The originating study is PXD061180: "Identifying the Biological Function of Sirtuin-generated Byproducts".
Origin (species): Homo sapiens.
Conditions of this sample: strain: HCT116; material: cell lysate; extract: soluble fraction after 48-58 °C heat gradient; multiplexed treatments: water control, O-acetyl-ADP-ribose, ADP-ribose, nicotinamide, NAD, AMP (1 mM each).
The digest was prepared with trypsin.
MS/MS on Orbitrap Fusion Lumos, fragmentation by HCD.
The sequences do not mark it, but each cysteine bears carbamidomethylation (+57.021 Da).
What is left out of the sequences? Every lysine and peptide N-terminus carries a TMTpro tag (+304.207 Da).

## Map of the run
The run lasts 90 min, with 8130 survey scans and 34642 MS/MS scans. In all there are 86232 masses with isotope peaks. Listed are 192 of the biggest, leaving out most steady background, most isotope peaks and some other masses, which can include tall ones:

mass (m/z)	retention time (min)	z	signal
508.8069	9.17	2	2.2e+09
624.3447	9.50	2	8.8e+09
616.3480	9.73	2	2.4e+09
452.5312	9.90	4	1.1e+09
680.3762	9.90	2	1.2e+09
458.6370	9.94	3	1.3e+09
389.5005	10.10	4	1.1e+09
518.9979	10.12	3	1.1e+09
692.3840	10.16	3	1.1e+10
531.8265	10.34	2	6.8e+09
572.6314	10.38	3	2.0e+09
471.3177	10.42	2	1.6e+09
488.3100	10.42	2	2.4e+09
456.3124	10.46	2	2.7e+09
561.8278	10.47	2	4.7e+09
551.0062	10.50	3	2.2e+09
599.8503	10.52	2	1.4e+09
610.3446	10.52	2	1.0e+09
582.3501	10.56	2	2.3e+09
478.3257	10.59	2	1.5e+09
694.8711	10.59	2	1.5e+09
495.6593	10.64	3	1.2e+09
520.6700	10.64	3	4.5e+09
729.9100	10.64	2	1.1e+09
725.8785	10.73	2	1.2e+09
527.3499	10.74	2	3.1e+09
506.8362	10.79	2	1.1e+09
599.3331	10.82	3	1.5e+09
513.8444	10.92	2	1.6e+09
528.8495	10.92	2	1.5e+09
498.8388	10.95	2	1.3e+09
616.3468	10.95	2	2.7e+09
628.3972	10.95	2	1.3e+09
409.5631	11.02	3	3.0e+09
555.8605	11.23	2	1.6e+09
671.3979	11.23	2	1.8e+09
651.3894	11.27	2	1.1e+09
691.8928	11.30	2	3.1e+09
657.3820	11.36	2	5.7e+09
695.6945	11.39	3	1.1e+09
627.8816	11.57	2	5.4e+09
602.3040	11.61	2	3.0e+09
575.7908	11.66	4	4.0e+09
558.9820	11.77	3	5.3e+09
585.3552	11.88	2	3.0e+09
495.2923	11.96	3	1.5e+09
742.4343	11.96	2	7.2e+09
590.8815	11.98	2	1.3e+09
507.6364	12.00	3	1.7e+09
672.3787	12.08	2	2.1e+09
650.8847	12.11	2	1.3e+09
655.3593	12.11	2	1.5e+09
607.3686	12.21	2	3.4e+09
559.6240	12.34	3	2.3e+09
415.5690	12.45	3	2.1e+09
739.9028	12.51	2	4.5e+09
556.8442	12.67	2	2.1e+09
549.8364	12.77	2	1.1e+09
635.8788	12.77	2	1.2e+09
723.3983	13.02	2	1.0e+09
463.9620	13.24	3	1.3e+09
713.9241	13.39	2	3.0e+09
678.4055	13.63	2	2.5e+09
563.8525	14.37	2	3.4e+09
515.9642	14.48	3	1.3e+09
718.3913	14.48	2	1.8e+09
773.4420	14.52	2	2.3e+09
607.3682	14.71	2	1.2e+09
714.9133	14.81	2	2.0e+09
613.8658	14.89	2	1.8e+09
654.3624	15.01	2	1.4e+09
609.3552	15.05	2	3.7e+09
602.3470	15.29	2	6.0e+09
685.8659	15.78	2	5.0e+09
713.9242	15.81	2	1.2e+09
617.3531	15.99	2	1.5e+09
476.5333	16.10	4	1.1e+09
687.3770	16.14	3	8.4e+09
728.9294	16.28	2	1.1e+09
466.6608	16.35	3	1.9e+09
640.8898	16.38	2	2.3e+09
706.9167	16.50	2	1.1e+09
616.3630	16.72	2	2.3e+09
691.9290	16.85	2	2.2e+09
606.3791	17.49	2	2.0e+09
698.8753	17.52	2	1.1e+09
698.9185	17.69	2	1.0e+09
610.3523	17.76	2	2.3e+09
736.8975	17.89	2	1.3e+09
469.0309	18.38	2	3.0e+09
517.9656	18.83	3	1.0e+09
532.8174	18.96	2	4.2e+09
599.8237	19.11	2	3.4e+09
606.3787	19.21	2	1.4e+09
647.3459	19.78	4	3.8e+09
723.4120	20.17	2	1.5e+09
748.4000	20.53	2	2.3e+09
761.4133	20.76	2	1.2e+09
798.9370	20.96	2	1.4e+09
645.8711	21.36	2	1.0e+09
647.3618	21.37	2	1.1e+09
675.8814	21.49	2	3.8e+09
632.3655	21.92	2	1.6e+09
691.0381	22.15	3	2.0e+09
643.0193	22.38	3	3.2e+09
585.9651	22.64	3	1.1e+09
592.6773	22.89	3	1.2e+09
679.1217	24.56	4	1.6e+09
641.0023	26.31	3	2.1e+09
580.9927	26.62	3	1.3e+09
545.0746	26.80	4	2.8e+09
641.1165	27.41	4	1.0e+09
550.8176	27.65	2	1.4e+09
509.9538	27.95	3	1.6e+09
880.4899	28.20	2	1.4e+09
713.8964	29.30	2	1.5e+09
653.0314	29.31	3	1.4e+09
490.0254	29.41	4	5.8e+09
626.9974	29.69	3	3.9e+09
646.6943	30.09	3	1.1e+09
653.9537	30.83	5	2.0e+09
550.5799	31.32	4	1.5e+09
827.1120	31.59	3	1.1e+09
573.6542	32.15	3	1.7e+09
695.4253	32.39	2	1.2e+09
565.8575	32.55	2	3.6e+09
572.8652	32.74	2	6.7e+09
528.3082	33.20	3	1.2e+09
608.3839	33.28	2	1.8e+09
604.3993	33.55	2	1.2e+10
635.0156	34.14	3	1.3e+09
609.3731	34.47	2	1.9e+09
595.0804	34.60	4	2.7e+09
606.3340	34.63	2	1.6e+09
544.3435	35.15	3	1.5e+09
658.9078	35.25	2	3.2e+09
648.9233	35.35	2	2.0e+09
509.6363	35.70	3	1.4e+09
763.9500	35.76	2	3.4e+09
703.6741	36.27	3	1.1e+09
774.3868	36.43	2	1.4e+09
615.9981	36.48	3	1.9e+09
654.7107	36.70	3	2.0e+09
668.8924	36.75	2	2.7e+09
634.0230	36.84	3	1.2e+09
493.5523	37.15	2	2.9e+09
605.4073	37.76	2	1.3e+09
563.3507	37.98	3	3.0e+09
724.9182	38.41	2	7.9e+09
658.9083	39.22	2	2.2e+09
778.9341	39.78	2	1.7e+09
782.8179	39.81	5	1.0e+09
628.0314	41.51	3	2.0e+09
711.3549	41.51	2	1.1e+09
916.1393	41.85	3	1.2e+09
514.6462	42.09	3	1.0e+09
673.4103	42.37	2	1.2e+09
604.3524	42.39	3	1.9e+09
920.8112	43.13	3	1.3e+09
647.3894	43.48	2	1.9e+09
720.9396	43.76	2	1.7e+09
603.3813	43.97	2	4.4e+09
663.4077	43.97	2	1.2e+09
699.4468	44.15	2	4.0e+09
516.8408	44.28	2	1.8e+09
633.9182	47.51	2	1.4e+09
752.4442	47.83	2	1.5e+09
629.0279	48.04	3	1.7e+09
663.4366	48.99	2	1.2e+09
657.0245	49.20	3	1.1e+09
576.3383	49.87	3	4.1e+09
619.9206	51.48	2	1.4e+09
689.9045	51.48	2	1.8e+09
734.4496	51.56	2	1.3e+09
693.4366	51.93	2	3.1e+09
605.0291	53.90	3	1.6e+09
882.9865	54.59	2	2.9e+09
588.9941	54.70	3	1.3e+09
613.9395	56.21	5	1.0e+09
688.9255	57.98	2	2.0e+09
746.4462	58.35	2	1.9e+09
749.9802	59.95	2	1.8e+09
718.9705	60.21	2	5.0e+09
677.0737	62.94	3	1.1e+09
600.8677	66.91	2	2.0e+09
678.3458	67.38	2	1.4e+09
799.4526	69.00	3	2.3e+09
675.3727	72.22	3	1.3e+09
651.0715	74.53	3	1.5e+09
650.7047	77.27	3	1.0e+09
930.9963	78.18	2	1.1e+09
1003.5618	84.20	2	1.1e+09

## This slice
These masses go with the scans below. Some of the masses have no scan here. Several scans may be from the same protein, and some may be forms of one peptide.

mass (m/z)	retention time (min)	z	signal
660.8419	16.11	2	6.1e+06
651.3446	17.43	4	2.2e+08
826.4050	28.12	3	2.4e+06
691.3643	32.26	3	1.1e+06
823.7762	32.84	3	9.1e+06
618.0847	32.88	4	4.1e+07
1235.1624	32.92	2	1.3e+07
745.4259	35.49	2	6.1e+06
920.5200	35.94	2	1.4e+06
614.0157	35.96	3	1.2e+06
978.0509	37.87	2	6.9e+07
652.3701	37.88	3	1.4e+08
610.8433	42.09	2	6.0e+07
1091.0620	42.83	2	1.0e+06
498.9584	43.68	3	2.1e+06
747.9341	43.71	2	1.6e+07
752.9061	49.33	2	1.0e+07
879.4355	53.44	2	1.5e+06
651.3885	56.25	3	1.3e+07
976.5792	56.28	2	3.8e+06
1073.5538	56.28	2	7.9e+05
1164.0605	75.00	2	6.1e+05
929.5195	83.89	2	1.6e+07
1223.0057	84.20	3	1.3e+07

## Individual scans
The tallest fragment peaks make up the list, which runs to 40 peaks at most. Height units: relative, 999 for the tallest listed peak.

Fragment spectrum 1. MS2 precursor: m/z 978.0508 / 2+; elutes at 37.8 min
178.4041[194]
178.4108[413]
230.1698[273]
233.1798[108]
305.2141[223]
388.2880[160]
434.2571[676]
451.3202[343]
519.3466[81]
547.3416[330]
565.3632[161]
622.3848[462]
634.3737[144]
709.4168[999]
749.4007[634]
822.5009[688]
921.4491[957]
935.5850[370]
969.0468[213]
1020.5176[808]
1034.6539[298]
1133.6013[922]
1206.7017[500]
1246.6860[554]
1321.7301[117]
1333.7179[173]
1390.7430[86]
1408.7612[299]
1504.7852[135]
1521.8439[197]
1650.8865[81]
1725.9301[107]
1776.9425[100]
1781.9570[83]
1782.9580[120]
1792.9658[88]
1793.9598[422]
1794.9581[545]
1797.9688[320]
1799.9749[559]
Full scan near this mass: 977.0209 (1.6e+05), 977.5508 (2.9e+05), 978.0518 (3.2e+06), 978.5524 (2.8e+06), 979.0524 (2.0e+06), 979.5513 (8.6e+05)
Peak identities:
451.3202  y1 +K
565.3632  y2 +N
622.3848  y3 +G
709.4168  y4 +S
822.5009  y5 +I
935.5850  y6 +I
1034.6539  y7 +V
1206.7017  y9 +GD
1321.7301  y10 +D
1408.7612  y11 +S
1521.8439  y12 +I
434.2571  b1 +E
547.3416  b2 +I
634.3737  b3 +S
749.4007  b4 +D
921.4491  b6 +GD
1020.5176  b7 +V
1133.6013  b8 +I
1246.6860  b9 +I
1333.7179  b10 +S
1390.7430  b11 +G
1504.7852  b12 +N
519.3466  a2
969.0468  precursor-H2O²⁺
305.2141  cleaved tag
Hits:
1) EISDGDVIISGNK: firm, 99%
Protein: Epidermal growth factor receptor (EGFR, P00533)

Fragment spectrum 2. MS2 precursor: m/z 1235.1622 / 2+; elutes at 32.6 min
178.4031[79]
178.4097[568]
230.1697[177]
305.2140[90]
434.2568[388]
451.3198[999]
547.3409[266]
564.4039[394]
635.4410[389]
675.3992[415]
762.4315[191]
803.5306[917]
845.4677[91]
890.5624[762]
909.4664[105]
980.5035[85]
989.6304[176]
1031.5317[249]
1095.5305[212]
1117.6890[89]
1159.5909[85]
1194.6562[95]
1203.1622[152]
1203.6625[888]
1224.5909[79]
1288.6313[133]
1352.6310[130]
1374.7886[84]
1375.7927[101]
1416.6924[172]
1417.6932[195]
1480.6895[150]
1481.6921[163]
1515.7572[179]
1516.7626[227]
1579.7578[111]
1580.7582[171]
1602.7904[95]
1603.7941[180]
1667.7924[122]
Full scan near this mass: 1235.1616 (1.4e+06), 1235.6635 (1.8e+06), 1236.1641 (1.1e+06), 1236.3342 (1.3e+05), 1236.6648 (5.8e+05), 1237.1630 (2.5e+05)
Peak identities:
451.3198  y1 +K
564.4039  y2 +I
635.4410  y3 +A
803.5306  y5 +PA
890.5624  y6 +S
989.6304  y7 +V
1117.6890  y8 +Q
1374.7886  y10 +QE
434.2568  b1 +E
547.3409  b2 +L
675.3992  b3 +Q
762.4315  b4 +S
909.4664  b5 +M(+15.99)
980.5035  b6 +A
1095.5305  b7 +D
1352.6310  b9 +QE
1480.6895  b10 +Q
1579.7578  b11 +V
845.4677  b5-CH4SO
1031.5317  b7-CH4SO
1159.5909  b8-CH4SO
1288.6313  b9-CH4SO
1416.6924  b10-CH4SO
1515.7572  b11-CH4SO
1602.7904  b12-CH4SO
1203.1622  precursor-CH4SO²⁺
305.2140  cleaved tag
1375.7927  y10 iso1
1417.6932  b10-CH4SO iso1
1481.6921  b10 iso1
1516.7626  b11-CH4SO iso1
1580.7582  b11 iso1
1603.7941  b12-CH4SO iso1
Hits:
1) ELQSM(+15.99)ADQEQVSPAAIK: firm, 99%
Protein: Pyrroline-5-carboxylate reductase 1, mitochondrial (PYCR1, P32322)

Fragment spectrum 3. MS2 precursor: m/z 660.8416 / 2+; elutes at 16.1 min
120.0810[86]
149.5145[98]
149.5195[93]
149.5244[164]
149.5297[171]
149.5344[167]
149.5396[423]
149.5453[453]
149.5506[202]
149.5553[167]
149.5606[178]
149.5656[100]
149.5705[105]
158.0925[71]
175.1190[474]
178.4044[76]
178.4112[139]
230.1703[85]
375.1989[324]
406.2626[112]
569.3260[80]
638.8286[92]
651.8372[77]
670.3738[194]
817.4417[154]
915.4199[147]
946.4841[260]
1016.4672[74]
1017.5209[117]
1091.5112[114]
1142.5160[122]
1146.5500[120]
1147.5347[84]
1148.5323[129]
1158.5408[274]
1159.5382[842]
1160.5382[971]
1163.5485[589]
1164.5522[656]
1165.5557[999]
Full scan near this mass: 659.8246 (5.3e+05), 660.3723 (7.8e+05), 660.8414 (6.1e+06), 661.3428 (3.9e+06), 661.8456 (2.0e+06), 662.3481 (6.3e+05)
Peak identities:
175.1190  y1 +R
375.1989  y3 +AE
915.4199  y7
406.2626  b1 +T
569.3260  b2 +Y
670.3738  b3 +T
817.4417  b4 +F
946.4841  b5 +E
1017.5209  b6 +A
158.0925  y1-NH3
651.8372  precursor-H2O²⁺
120.0810  Imm-F
Hits:
1) TYTFEAER: firm, 99%
Protein: NEDD8-activating enzyme E1 catalytic subunit (UBA3, Q8TBC4)

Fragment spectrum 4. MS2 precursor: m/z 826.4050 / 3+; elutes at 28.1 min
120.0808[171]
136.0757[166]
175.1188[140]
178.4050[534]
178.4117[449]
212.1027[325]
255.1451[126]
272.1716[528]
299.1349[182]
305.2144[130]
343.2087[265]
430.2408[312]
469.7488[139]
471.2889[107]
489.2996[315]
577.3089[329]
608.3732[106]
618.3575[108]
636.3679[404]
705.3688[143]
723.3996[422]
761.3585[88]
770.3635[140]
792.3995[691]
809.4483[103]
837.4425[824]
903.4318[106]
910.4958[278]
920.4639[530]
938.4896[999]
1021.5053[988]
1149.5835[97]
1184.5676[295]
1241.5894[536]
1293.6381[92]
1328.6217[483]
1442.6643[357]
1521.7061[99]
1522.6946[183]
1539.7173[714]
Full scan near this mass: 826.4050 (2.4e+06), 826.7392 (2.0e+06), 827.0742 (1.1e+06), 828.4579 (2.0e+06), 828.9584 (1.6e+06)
Peak identities:
175.1188  y1 +R
272.1716  y2 +P
343.2087  y3 +A
430.2408  y4 +S
577.3089  y5 +F
705.3688  y6 +Q
792.3995  y7 +S
920.4639  y8 +Q
1021.5053  y9 +T
1184.5676  y10 +Y
1241.5894  y11 +G
1328.6217  y12 +S
1442.6643  y13 +N
1539.7173  y14 +P
770.3635  y14²⁺
489.2996  b2 +PS
636.3679  b3 +F
723.3996  b4 +S
837.4425  b5 +N
938.4896  b6 +T
1149.5835  b8 +PN
1293.6381  b10 +SG
255.1451  y2-NH3
903.4318  y8-NH3
1521.7061  y14-H2O
1522.6946  y14-NH3
761.3585  y14-H2O²⁺
471.2889  b2-H2O
618.3575  b3-H2O
608.3732  a3
809.4483  a5
910.4958  a6
212.1027  internal PN
299.1349  internal PNS
120.0808  Imm-F
136.0757  Imm-Y
305.2144  cleaved tag
Hits:
1) PSFSNTPNSGYTQSQFSAPR: firm, 99%
Protein: Caprin-1 (CAPRIN1, Q14444)

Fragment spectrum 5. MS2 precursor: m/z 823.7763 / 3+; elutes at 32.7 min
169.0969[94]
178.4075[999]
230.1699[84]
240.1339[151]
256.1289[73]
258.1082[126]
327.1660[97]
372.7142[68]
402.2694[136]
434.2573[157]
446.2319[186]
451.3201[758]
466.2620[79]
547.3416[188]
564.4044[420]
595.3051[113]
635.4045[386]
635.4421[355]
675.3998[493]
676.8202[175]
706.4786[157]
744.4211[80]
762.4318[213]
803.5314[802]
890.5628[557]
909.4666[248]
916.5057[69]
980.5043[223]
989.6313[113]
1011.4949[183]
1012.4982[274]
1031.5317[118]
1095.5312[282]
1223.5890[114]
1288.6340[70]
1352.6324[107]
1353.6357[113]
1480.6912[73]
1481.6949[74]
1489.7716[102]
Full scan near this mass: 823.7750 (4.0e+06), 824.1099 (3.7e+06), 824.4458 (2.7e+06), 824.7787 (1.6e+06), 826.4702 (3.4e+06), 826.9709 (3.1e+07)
The same neutral mass as scan 2, in a different charge state and at about the same time. Recurring here: that scan's b9, b10, y1, y2, y3, y5, y6 and y7.
Peak identities:
451.3201  y1 +K
564.4044  y2 +I
635.4421  y3 +A
706.4786  y4 +A
803.5314  y5 +P
402.2694  y5²⁺
890.5628  y6 +S
989.6313  y7 +V
434.2573  b1 +E
547.3416  b2 +L
675.3998  b3 +Q
762.4318  b4 +S
909.4666  b5 +M(+15.99)
980.5043  b6 +A
1095.5312  b7 +D
1223.5890  b8 +Q
1352.6324  b9 +E
1480.6912  b10 +Q
744.4211  b4-H2O
916.5057  b6-CH4SO
1031.5317  b7-CH4SO
1288.6340  b9-CH4SO
169.0969  internal PA
240.1339  internal PAA
256.1289  internal SPA
258.1082  internal QE
327.1660  internal SPAA
1353.6357  b9 iso1
1481.6949  b10 iso1
Hits:
1) ELQSM(+15.99)ADQEQVSPAAIK: firm, 99%
Protein: Pyrroline-5-carboxylate reductase 1, mitochondrial (PYCR1, P32322)

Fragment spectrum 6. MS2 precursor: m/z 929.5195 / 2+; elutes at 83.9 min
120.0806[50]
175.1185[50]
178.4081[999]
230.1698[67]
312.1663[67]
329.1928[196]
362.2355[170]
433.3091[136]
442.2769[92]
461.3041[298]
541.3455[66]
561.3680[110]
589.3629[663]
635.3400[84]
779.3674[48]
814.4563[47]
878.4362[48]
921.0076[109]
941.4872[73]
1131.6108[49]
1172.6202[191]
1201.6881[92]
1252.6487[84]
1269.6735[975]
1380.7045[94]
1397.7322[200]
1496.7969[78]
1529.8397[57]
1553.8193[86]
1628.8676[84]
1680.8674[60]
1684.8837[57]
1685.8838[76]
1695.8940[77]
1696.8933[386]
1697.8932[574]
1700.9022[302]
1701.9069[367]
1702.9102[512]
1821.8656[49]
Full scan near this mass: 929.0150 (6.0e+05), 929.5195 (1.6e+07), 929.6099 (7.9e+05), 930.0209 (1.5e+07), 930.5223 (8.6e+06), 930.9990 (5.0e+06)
Peak identities:
175.1185  y1 +R
329.1928  y3 +PG
442.2769  y4 +L
541.3455  y5 +V
814.4563  y7 +SW
1172.6202  y10 +PNF
1269.6735  y11 +P
635.3400  y11²⁺
1397.7322  y12 +Q
1496.7969  y13 +V
362.2355  b1 +G
461.3041  b2 +V
589.3629  b3 +Q
1131.6108  b8
1529.8397  b11 +WVL
312.1663  y3-NH3
1252.6487  y11-NH3
1380.7045  y12-NH3
433.3091  a2
561.3680  a3
921.0076  precursor-NH3²⁺
120.0806  Imm-F
Hits:
1) GVQPPNFSWVLPGR: firm, 99%
Protein: Dual specificity protein phosphatase 23 (DUSP23, Q9BVJ7)

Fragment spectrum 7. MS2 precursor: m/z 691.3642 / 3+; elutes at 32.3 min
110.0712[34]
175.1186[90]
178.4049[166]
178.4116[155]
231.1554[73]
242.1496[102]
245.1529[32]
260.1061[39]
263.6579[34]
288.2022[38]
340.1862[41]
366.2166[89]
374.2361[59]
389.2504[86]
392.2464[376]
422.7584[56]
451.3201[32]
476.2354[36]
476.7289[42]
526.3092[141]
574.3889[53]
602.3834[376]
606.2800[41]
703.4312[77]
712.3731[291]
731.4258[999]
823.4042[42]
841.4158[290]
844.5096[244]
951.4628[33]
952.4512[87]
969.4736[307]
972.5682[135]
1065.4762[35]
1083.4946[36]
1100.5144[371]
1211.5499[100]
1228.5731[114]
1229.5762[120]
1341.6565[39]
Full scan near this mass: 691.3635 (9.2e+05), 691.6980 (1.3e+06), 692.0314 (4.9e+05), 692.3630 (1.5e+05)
Peak identities:
175.1186  y1 +R
288.2022  y2 +I
389.2504  y3 +T
526.3092  y4 +H
263.6579  y4²⁺
712.3731  y6 +GE
841.4158  y7 +E
969.4736  y8 +Q
1100.5144  y9 +M
1228.5731  y10 +Q
1341.6565  y11 +L
392.2464  b1 +S
602.3834  b3 +PL
731.4258  b4 +E
844.5096  b5 +L
972.5682  b6 +Q
823.4042  y7-H2O
951.4628  y8-H2O
952.4512  y8-NH3
476.2354  y8-H2O²⁺
476.7289  y8-NH3²⁺
1083.4946  y9-NH3
1211.5499  y10-NH3
606.2800  y10-NH3²⁺
574.3889  a3
703.4312  a4
242.1496  internal LQ
260.1061  internal QM
340.1862  internal PLE
110.0712  Imm-H
1229.5762  y10 iso1
Hits:
1) SPLELQMQEGEHTIR: firm, 99%
Protein: GRB2-associated and regulator of MAPK protein 1 (GAREM1, Q9H706)

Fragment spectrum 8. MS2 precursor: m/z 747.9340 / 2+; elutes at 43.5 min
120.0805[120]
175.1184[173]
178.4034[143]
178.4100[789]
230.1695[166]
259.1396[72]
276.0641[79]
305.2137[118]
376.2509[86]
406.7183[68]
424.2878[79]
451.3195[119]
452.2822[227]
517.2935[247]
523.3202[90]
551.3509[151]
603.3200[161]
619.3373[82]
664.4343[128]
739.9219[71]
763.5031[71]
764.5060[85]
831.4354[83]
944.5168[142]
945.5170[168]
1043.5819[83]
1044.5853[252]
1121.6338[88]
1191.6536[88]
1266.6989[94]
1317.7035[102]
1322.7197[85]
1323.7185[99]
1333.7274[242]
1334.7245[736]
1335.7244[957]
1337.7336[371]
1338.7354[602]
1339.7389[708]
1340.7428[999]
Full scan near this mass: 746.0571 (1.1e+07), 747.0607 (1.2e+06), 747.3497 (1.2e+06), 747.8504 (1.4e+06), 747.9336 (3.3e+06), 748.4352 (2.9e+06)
Peak identities:
175.1184  y1 +R
603.3200  y6
831.4354  y8 +VE
944.5168  y9 +L
1043.5819  y10 +V
452.2822  b1 +F
551.3509  b2 +V
664.4343  b3 +L
763.5031  b4 +V
259.1396  y2-NH3
424.2878  a1
120.0805  Imm-F
305.2137  cleaved tag
945.5170  y9 iso1
Hits:
1) FVLVENGGVTR: firm, 99%
Protein: Starch-binding domain-containing protein 1 (STBD1, O95210)

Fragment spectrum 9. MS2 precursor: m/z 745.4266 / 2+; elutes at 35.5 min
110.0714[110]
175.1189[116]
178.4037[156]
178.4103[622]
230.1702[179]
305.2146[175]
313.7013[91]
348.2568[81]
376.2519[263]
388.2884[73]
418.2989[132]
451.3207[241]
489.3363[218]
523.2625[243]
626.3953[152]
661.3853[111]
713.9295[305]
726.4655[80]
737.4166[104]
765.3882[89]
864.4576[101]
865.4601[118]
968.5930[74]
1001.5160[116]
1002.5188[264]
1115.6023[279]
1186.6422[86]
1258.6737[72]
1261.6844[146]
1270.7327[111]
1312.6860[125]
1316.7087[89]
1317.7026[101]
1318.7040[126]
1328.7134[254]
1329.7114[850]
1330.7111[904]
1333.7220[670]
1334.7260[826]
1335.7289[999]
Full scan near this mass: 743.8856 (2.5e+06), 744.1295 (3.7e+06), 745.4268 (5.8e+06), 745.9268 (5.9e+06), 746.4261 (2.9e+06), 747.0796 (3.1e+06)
Peak identities:
175.1189  y1 +R
523.2625  y5
765.3882  y7 +LE
864.4576  y8 +V
1001.5160  y9 +H
376.2519  b1 +A
489.3363  b2 +L
626.3953  b3 +H
348.2568  a1
110.0714  Imm-H
305.2146  cleaved tag
Hits:
1) ALHVLESGGFR: firm, 99%
Protein: Pyrroline-5-carboxylate reductase 1, mitochondrial (PYCR1, P32322)

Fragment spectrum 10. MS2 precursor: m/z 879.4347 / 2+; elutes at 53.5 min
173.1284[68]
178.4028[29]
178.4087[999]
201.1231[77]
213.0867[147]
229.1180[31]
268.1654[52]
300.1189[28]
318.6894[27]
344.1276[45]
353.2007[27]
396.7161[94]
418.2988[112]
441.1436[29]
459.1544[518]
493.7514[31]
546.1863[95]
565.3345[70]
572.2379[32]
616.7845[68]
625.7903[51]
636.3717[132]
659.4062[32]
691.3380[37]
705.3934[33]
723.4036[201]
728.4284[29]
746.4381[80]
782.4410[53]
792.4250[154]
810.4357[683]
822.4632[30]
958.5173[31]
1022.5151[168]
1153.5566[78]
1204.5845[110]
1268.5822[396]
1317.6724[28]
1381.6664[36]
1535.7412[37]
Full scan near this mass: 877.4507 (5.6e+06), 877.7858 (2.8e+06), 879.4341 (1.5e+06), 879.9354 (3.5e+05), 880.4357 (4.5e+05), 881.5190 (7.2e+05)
Peak identities:
418.2988  b1 +I
565.3345  b2 +M(+15.99)
636.3717  b3 +A
723.4036  b4 +S
810.4357  b5 +S
1022.5151  b7 +PD
1153.5566  b8 +M
1268.5822  b9 +D
1381.6664  b10 +L
659.4062  b4-CH4SO
705.3934  b4-H2O
746.4381  b5-CH4SO
792.4250  b5-H2O
958.5173  b7-CH4SO
1204.5845  b9-CH4SO
1317.6724  b10-CH4SO
1535.7412  b12-H2O
782.4410  a5
173.1284  internal TV-CO
201.1231  internal TV
213.0867  internal PD
229.1180  internal DL
300.1189  internal SPD
344.1276  internal PDM
459.1544  internal PDMD
572.2379  internal PDMDL
Hits:
1) IM(+15.99)ASSPDMDLATVS: firm, 99%
Protein: Pyrroline-5-carboxylate reductase 1, mitochondrial (PYCR1, P32322)

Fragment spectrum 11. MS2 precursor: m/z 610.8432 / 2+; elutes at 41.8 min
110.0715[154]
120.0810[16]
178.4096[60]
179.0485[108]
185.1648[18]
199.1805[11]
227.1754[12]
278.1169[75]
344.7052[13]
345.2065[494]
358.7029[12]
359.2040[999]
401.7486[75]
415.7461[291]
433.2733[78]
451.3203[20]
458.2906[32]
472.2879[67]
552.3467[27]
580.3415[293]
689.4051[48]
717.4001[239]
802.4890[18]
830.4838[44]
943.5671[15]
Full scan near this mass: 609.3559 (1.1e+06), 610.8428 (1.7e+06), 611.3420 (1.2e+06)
Peak identities:
179.0485  y1 +C
278.1169  y2 +V
433.2733  b1 +Q
580.3415  b2 +F
717.4001  b3 +H
830.4838  b4 +I
415.7461  b4²⁺
943.5671  b5 +I
472.2879  b5²⁺
552.3467  a2
689.4051  a3
802.4890  a4
199.1805  internal II-CO
227.1754  internal II
110.0715  Imm-H
120.0810  Imm-F
Hits:
1) QFHIIVC: firm, 99%
Protein: NEDD8-activating enzyme E1 catalytic subunit (UBA3, Q8TBC4)

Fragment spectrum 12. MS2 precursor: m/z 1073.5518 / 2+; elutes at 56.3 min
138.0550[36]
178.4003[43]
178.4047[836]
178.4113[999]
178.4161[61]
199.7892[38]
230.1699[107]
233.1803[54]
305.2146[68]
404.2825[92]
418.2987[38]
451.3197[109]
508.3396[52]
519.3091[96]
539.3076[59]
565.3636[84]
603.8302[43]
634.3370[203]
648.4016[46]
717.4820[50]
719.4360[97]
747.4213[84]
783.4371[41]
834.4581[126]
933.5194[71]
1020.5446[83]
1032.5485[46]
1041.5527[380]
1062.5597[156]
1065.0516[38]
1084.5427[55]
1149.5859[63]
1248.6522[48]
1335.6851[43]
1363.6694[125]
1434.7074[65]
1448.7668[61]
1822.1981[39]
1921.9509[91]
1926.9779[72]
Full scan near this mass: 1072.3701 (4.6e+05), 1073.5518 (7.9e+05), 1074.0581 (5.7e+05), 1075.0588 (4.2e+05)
Peak identities:
451.3197  y1 +K
508.3396  y2 +G
565.3636  y3 +G
783.4371  y5 +AM(+15.99)
1084.5427  y7 +WD
404.2825  b1 +V
519.3091  b2 +D
634.3370  b3 +D
747.4213  b4 +L
834.4581  b5 +S
933.5194  b6 +V
1062.5597  b7 +E
1248.6522  b8 +W
1363.6694  b9 +D
1434.7074  b10 +A
648.4016  y4-CH4SO
719.4360  y5-CH4SO
1020.5446  y7-CH4SO
1149.5859  y8-CH4SO
1335.6851  y10-CH4SO
1448.7668  y11-CH4SO
1041.5527  precursor-CH4SO²⁺
305.2146  cleaved tag
Hits:
1) VDDLSVEWDAM(+15.99)GGK: firm, 99%
Protein: Fibronectin type III and SPRY domain-containing protein 1 (FSD1, Q9BTV5)

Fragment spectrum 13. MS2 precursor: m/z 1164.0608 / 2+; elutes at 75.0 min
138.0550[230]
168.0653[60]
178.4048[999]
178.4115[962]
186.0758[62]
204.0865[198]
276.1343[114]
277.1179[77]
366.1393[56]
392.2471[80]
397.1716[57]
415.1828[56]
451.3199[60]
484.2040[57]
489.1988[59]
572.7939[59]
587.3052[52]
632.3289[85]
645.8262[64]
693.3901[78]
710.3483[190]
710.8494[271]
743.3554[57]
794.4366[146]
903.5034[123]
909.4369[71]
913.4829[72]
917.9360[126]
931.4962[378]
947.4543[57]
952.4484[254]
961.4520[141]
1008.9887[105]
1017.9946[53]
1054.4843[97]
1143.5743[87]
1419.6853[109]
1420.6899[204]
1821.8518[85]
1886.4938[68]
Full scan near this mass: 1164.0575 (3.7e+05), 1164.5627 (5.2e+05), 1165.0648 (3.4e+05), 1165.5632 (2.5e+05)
Peak identities:
392.2471  b1 +S
693.3901  b4 +GPF
794.4366  b5 +T
931.4962  b6 +H
1143.5743  b8 +PD
645.8262  b9²⁺ +F
1419.6853  b10 +E
710.3483  b10²⁺
276.1343  y2-H2O
277.1179  y2-NH3
913.4829  b6-H2O
903.5034  a6
415.1828  internal EPST
489.1988  internal PDFE
710.8494  b10²⁺ iso1
Hits:
1) SGPFTHPDFEPSTESLQF: good, 90%
Protein: NEDD8-activating enzyme E1 catalytic subunit (UBA3, Q8TBC4)

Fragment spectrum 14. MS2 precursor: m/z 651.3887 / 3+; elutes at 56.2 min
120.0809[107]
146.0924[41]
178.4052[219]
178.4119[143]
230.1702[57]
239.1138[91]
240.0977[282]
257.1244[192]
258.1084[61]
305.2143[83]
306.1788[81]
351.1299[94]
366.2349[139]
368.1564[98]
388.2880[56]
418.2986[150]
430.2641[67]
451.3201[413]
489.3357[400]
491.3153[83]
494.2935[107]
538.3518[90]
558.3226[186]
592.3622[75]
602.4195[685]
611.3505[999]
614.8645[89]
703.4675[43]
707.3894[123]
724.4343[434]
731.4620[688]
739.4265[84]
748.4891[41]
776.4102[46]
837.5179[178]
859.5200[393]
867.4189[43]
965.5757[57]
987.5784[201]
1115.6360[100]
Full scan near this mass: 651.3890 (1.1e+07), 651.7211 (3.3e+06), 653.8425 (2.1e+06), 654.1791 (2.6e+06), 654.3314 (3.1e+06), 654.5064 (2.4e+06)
Peak identities:
451.3201  y1 +K
611.3505  y2 +C
306.1788  y2²⁺
724.4343  y3 +I
837.5179  y4 +L
965.5757  y5 +Q
418.2986  b1 +L
489.3357  b2 +A
602.4195  b3 +L
731.4620  b4 +E
859.5200  b5 +Q
987.5784  b6 +Q
1115.6360  b7 +Q
703.4675  a4
240.0977  internal EQ-H2O
257.1244  internal QQ
258.1084  internal EQ
305.2143  cleaved tag
Hits:
1) LALEQQQLICK: firm, 99%
Protein: Calcium homeostasis endoplasmic reticulum protein (CHERP, Q8IWX8)

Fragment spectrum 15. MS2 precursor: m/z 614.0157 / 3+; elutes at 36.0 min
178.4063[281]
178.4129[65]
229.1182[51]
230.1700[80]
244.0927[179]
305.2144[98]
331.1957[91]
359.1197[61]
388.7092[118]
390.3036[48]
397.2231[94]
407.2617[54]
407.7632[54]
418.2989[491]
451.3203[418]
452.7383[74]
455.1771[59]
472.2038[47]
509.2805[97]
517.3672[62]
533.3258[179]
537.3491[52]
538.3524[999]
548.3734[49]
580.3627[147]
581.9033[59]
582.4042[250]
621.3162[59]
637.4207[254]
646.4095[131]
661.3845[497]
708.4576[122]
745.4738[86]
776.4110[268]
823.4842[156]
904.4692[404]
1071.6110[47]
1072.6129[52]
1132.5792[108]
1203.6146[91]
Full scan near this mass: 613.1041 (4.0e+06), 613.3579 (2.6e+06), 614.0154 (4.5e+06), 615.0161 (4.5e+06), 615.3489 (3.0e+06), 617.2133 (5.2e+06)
Peak identities:
451.3203  y1 +K
538.3524  y2 +S
637.4207  y3 +V
708.4576  y4 +A
823.4842  y5 +D
418.2989  b1 +L
533.3258  b2 +N(+0.98)
661.3845  b3 +Q
776.4110  b4 +D
904.4692  b5 +Q
1132.5792  b7 +LD
1203.6146  b8 +A
390.3036  a1
229.1182  internal LD
244.0927  internal N(+0.98)Q
359.1197  internal N(+0.98)QD
472.2038  internal DQLD
305.2144  cleaved tag
Hits:
1) LN(+0.98)QDQLDAVSK: firm, 98%
Protein: Caprin-1 (CAPRIN1, Q14444)

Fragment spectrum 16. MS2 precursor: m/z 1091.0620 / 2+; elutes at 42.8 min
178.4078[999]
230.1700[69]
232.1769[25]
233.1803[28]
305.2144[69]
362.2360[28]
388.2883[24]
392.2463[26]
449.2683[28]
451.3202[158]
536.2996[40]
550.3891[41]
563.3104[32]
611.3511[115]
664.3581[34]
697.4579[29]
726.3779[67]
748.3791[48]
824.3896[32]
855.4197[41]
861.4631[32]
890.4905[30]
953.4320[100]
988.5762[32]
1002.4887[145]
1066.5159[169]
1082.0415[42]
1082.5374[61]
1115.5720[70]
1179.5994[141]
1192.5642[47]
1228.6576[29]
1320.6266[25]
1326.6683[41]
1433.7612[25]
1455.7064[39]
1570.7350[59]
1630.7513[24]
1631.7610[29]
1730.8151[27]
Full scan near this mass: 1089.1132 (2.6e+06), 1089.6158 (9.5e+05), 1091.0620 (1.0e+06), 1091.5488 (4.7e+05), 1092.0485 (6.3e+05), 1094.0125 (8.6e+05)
Peak identities:
451.3202  y1 +K
550.3891  y2 +V
697.4579  y3 +F
988.5762  y5 +QY
392.2463  b1 +S
449.2683  b2 +G
536.2996  b3 +S
748.3791  b5 +PD
861.4631  b6 +L
1192.5642  b9 +SED
1320.6266  b10 +Q
1630.7513  b12 +YF
305.2144  cleaved tag
1631.7610  b12 iso1
Hits:
1) SGSPDLSEDQYFVK via the M+1 peak: tentative, 45%
2) SGSPDLSEDQ(+0.98)YFVK: speculative, 30%
Deamidation and a 13C precursor both add about 1 Da.
Protein: GRB2-associated and regulator of MAPK protein 1 (GAREM1, Q9H706), if the peptide is right

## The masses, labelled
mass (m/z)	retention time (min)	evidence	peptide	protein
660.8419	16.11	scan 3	TYTFEAER	UBA3
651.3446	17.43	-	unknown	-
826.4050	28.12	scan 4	PSFSNTPNSGYTQSQFSAPR	CAPRIN1
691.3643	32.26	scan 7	SPLELQMQEGEHTIR	GAREM1
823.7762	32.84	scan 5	ELQSM(+15.99)ADQEQVSPAAIK	PYCR1
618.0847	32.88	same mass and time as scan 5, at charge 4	ELQSM(+15.99)ADQEQVSPAAIK	PYCR1
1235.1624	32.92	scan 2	ELQSM(+15.99)ADQEQVSPAAIK	PYCR1
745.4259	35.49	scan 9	ALHVLESGGFR	PYCR1
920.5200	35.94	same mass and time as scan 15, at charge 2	LN(+0.98)QDQLDAVSK	CAPRIN1
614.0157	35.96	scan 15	LN(+0.98)QDQLDAVSK	CAPRIN1
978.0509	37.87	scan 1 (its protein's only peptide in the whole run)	EISDGDVIISGNK	EGFR (rests on one peptide)
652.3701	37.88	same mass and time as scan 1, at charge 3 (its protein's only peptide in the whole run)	EISDGDVIISGNK	EGFR (rests on one peptide)
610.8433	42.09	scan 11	QFHIIVC	UBA3
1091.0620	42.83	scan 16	SGSPDLSEDQYFVK via the M+1 peak (only a guess)	GAREM1, if the peptide is right
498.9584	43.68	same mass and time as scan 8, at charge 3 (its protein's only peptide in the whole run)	FVLVENGGVTR	STBD1 (rests on one peptide)
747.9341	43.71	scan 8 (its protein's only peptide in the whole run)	FVLVENGGVTR	STBD1 (rests on one peptide)
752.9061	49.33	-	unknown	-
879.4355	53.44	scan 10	IM(+15.99)ASSPDMDLATVS	PYCR1
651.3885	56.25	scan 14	LALEQQQLICK	CHERP
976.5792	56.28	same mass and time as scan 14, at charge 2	LALEQQQLICK	CHERP
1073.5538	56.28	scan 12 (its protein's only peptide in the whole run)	VDDLSVEWDAM(+15.99)GGK	FSD1 (rests on one peptide)
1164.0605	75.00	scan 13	SGPFTHPDFEPSTESLQF	UBA3
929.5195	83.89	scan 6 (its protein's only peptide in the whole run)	GVQPPNFSWVLPGR	DUSP23 (rests on one peptide)
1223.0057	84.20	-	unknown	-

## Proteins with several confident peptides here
- Scans 2, 5, 9 and 10: 3 peptides of Pyrroline-5-carboxylate reductase 1, mitochondrial (PYCR1, P32322). These scans cover residues 30-43, 241-251 and 267-283 of its 319 residues.
- Scans 3, 11 and 13: 3 peptides of NEDD8-activating enzyme E1 catalytic subunit (UBA3, Q8TBC4). These scans cover residues 48-65, 158-164 and 353-360 of its 463 residues.
- Scans 4 and 15: 2 peptides of Caprin-1 (CAPRIN1, Q14444). These scans cover residues 88-98 and 641-660 of its 709 residues.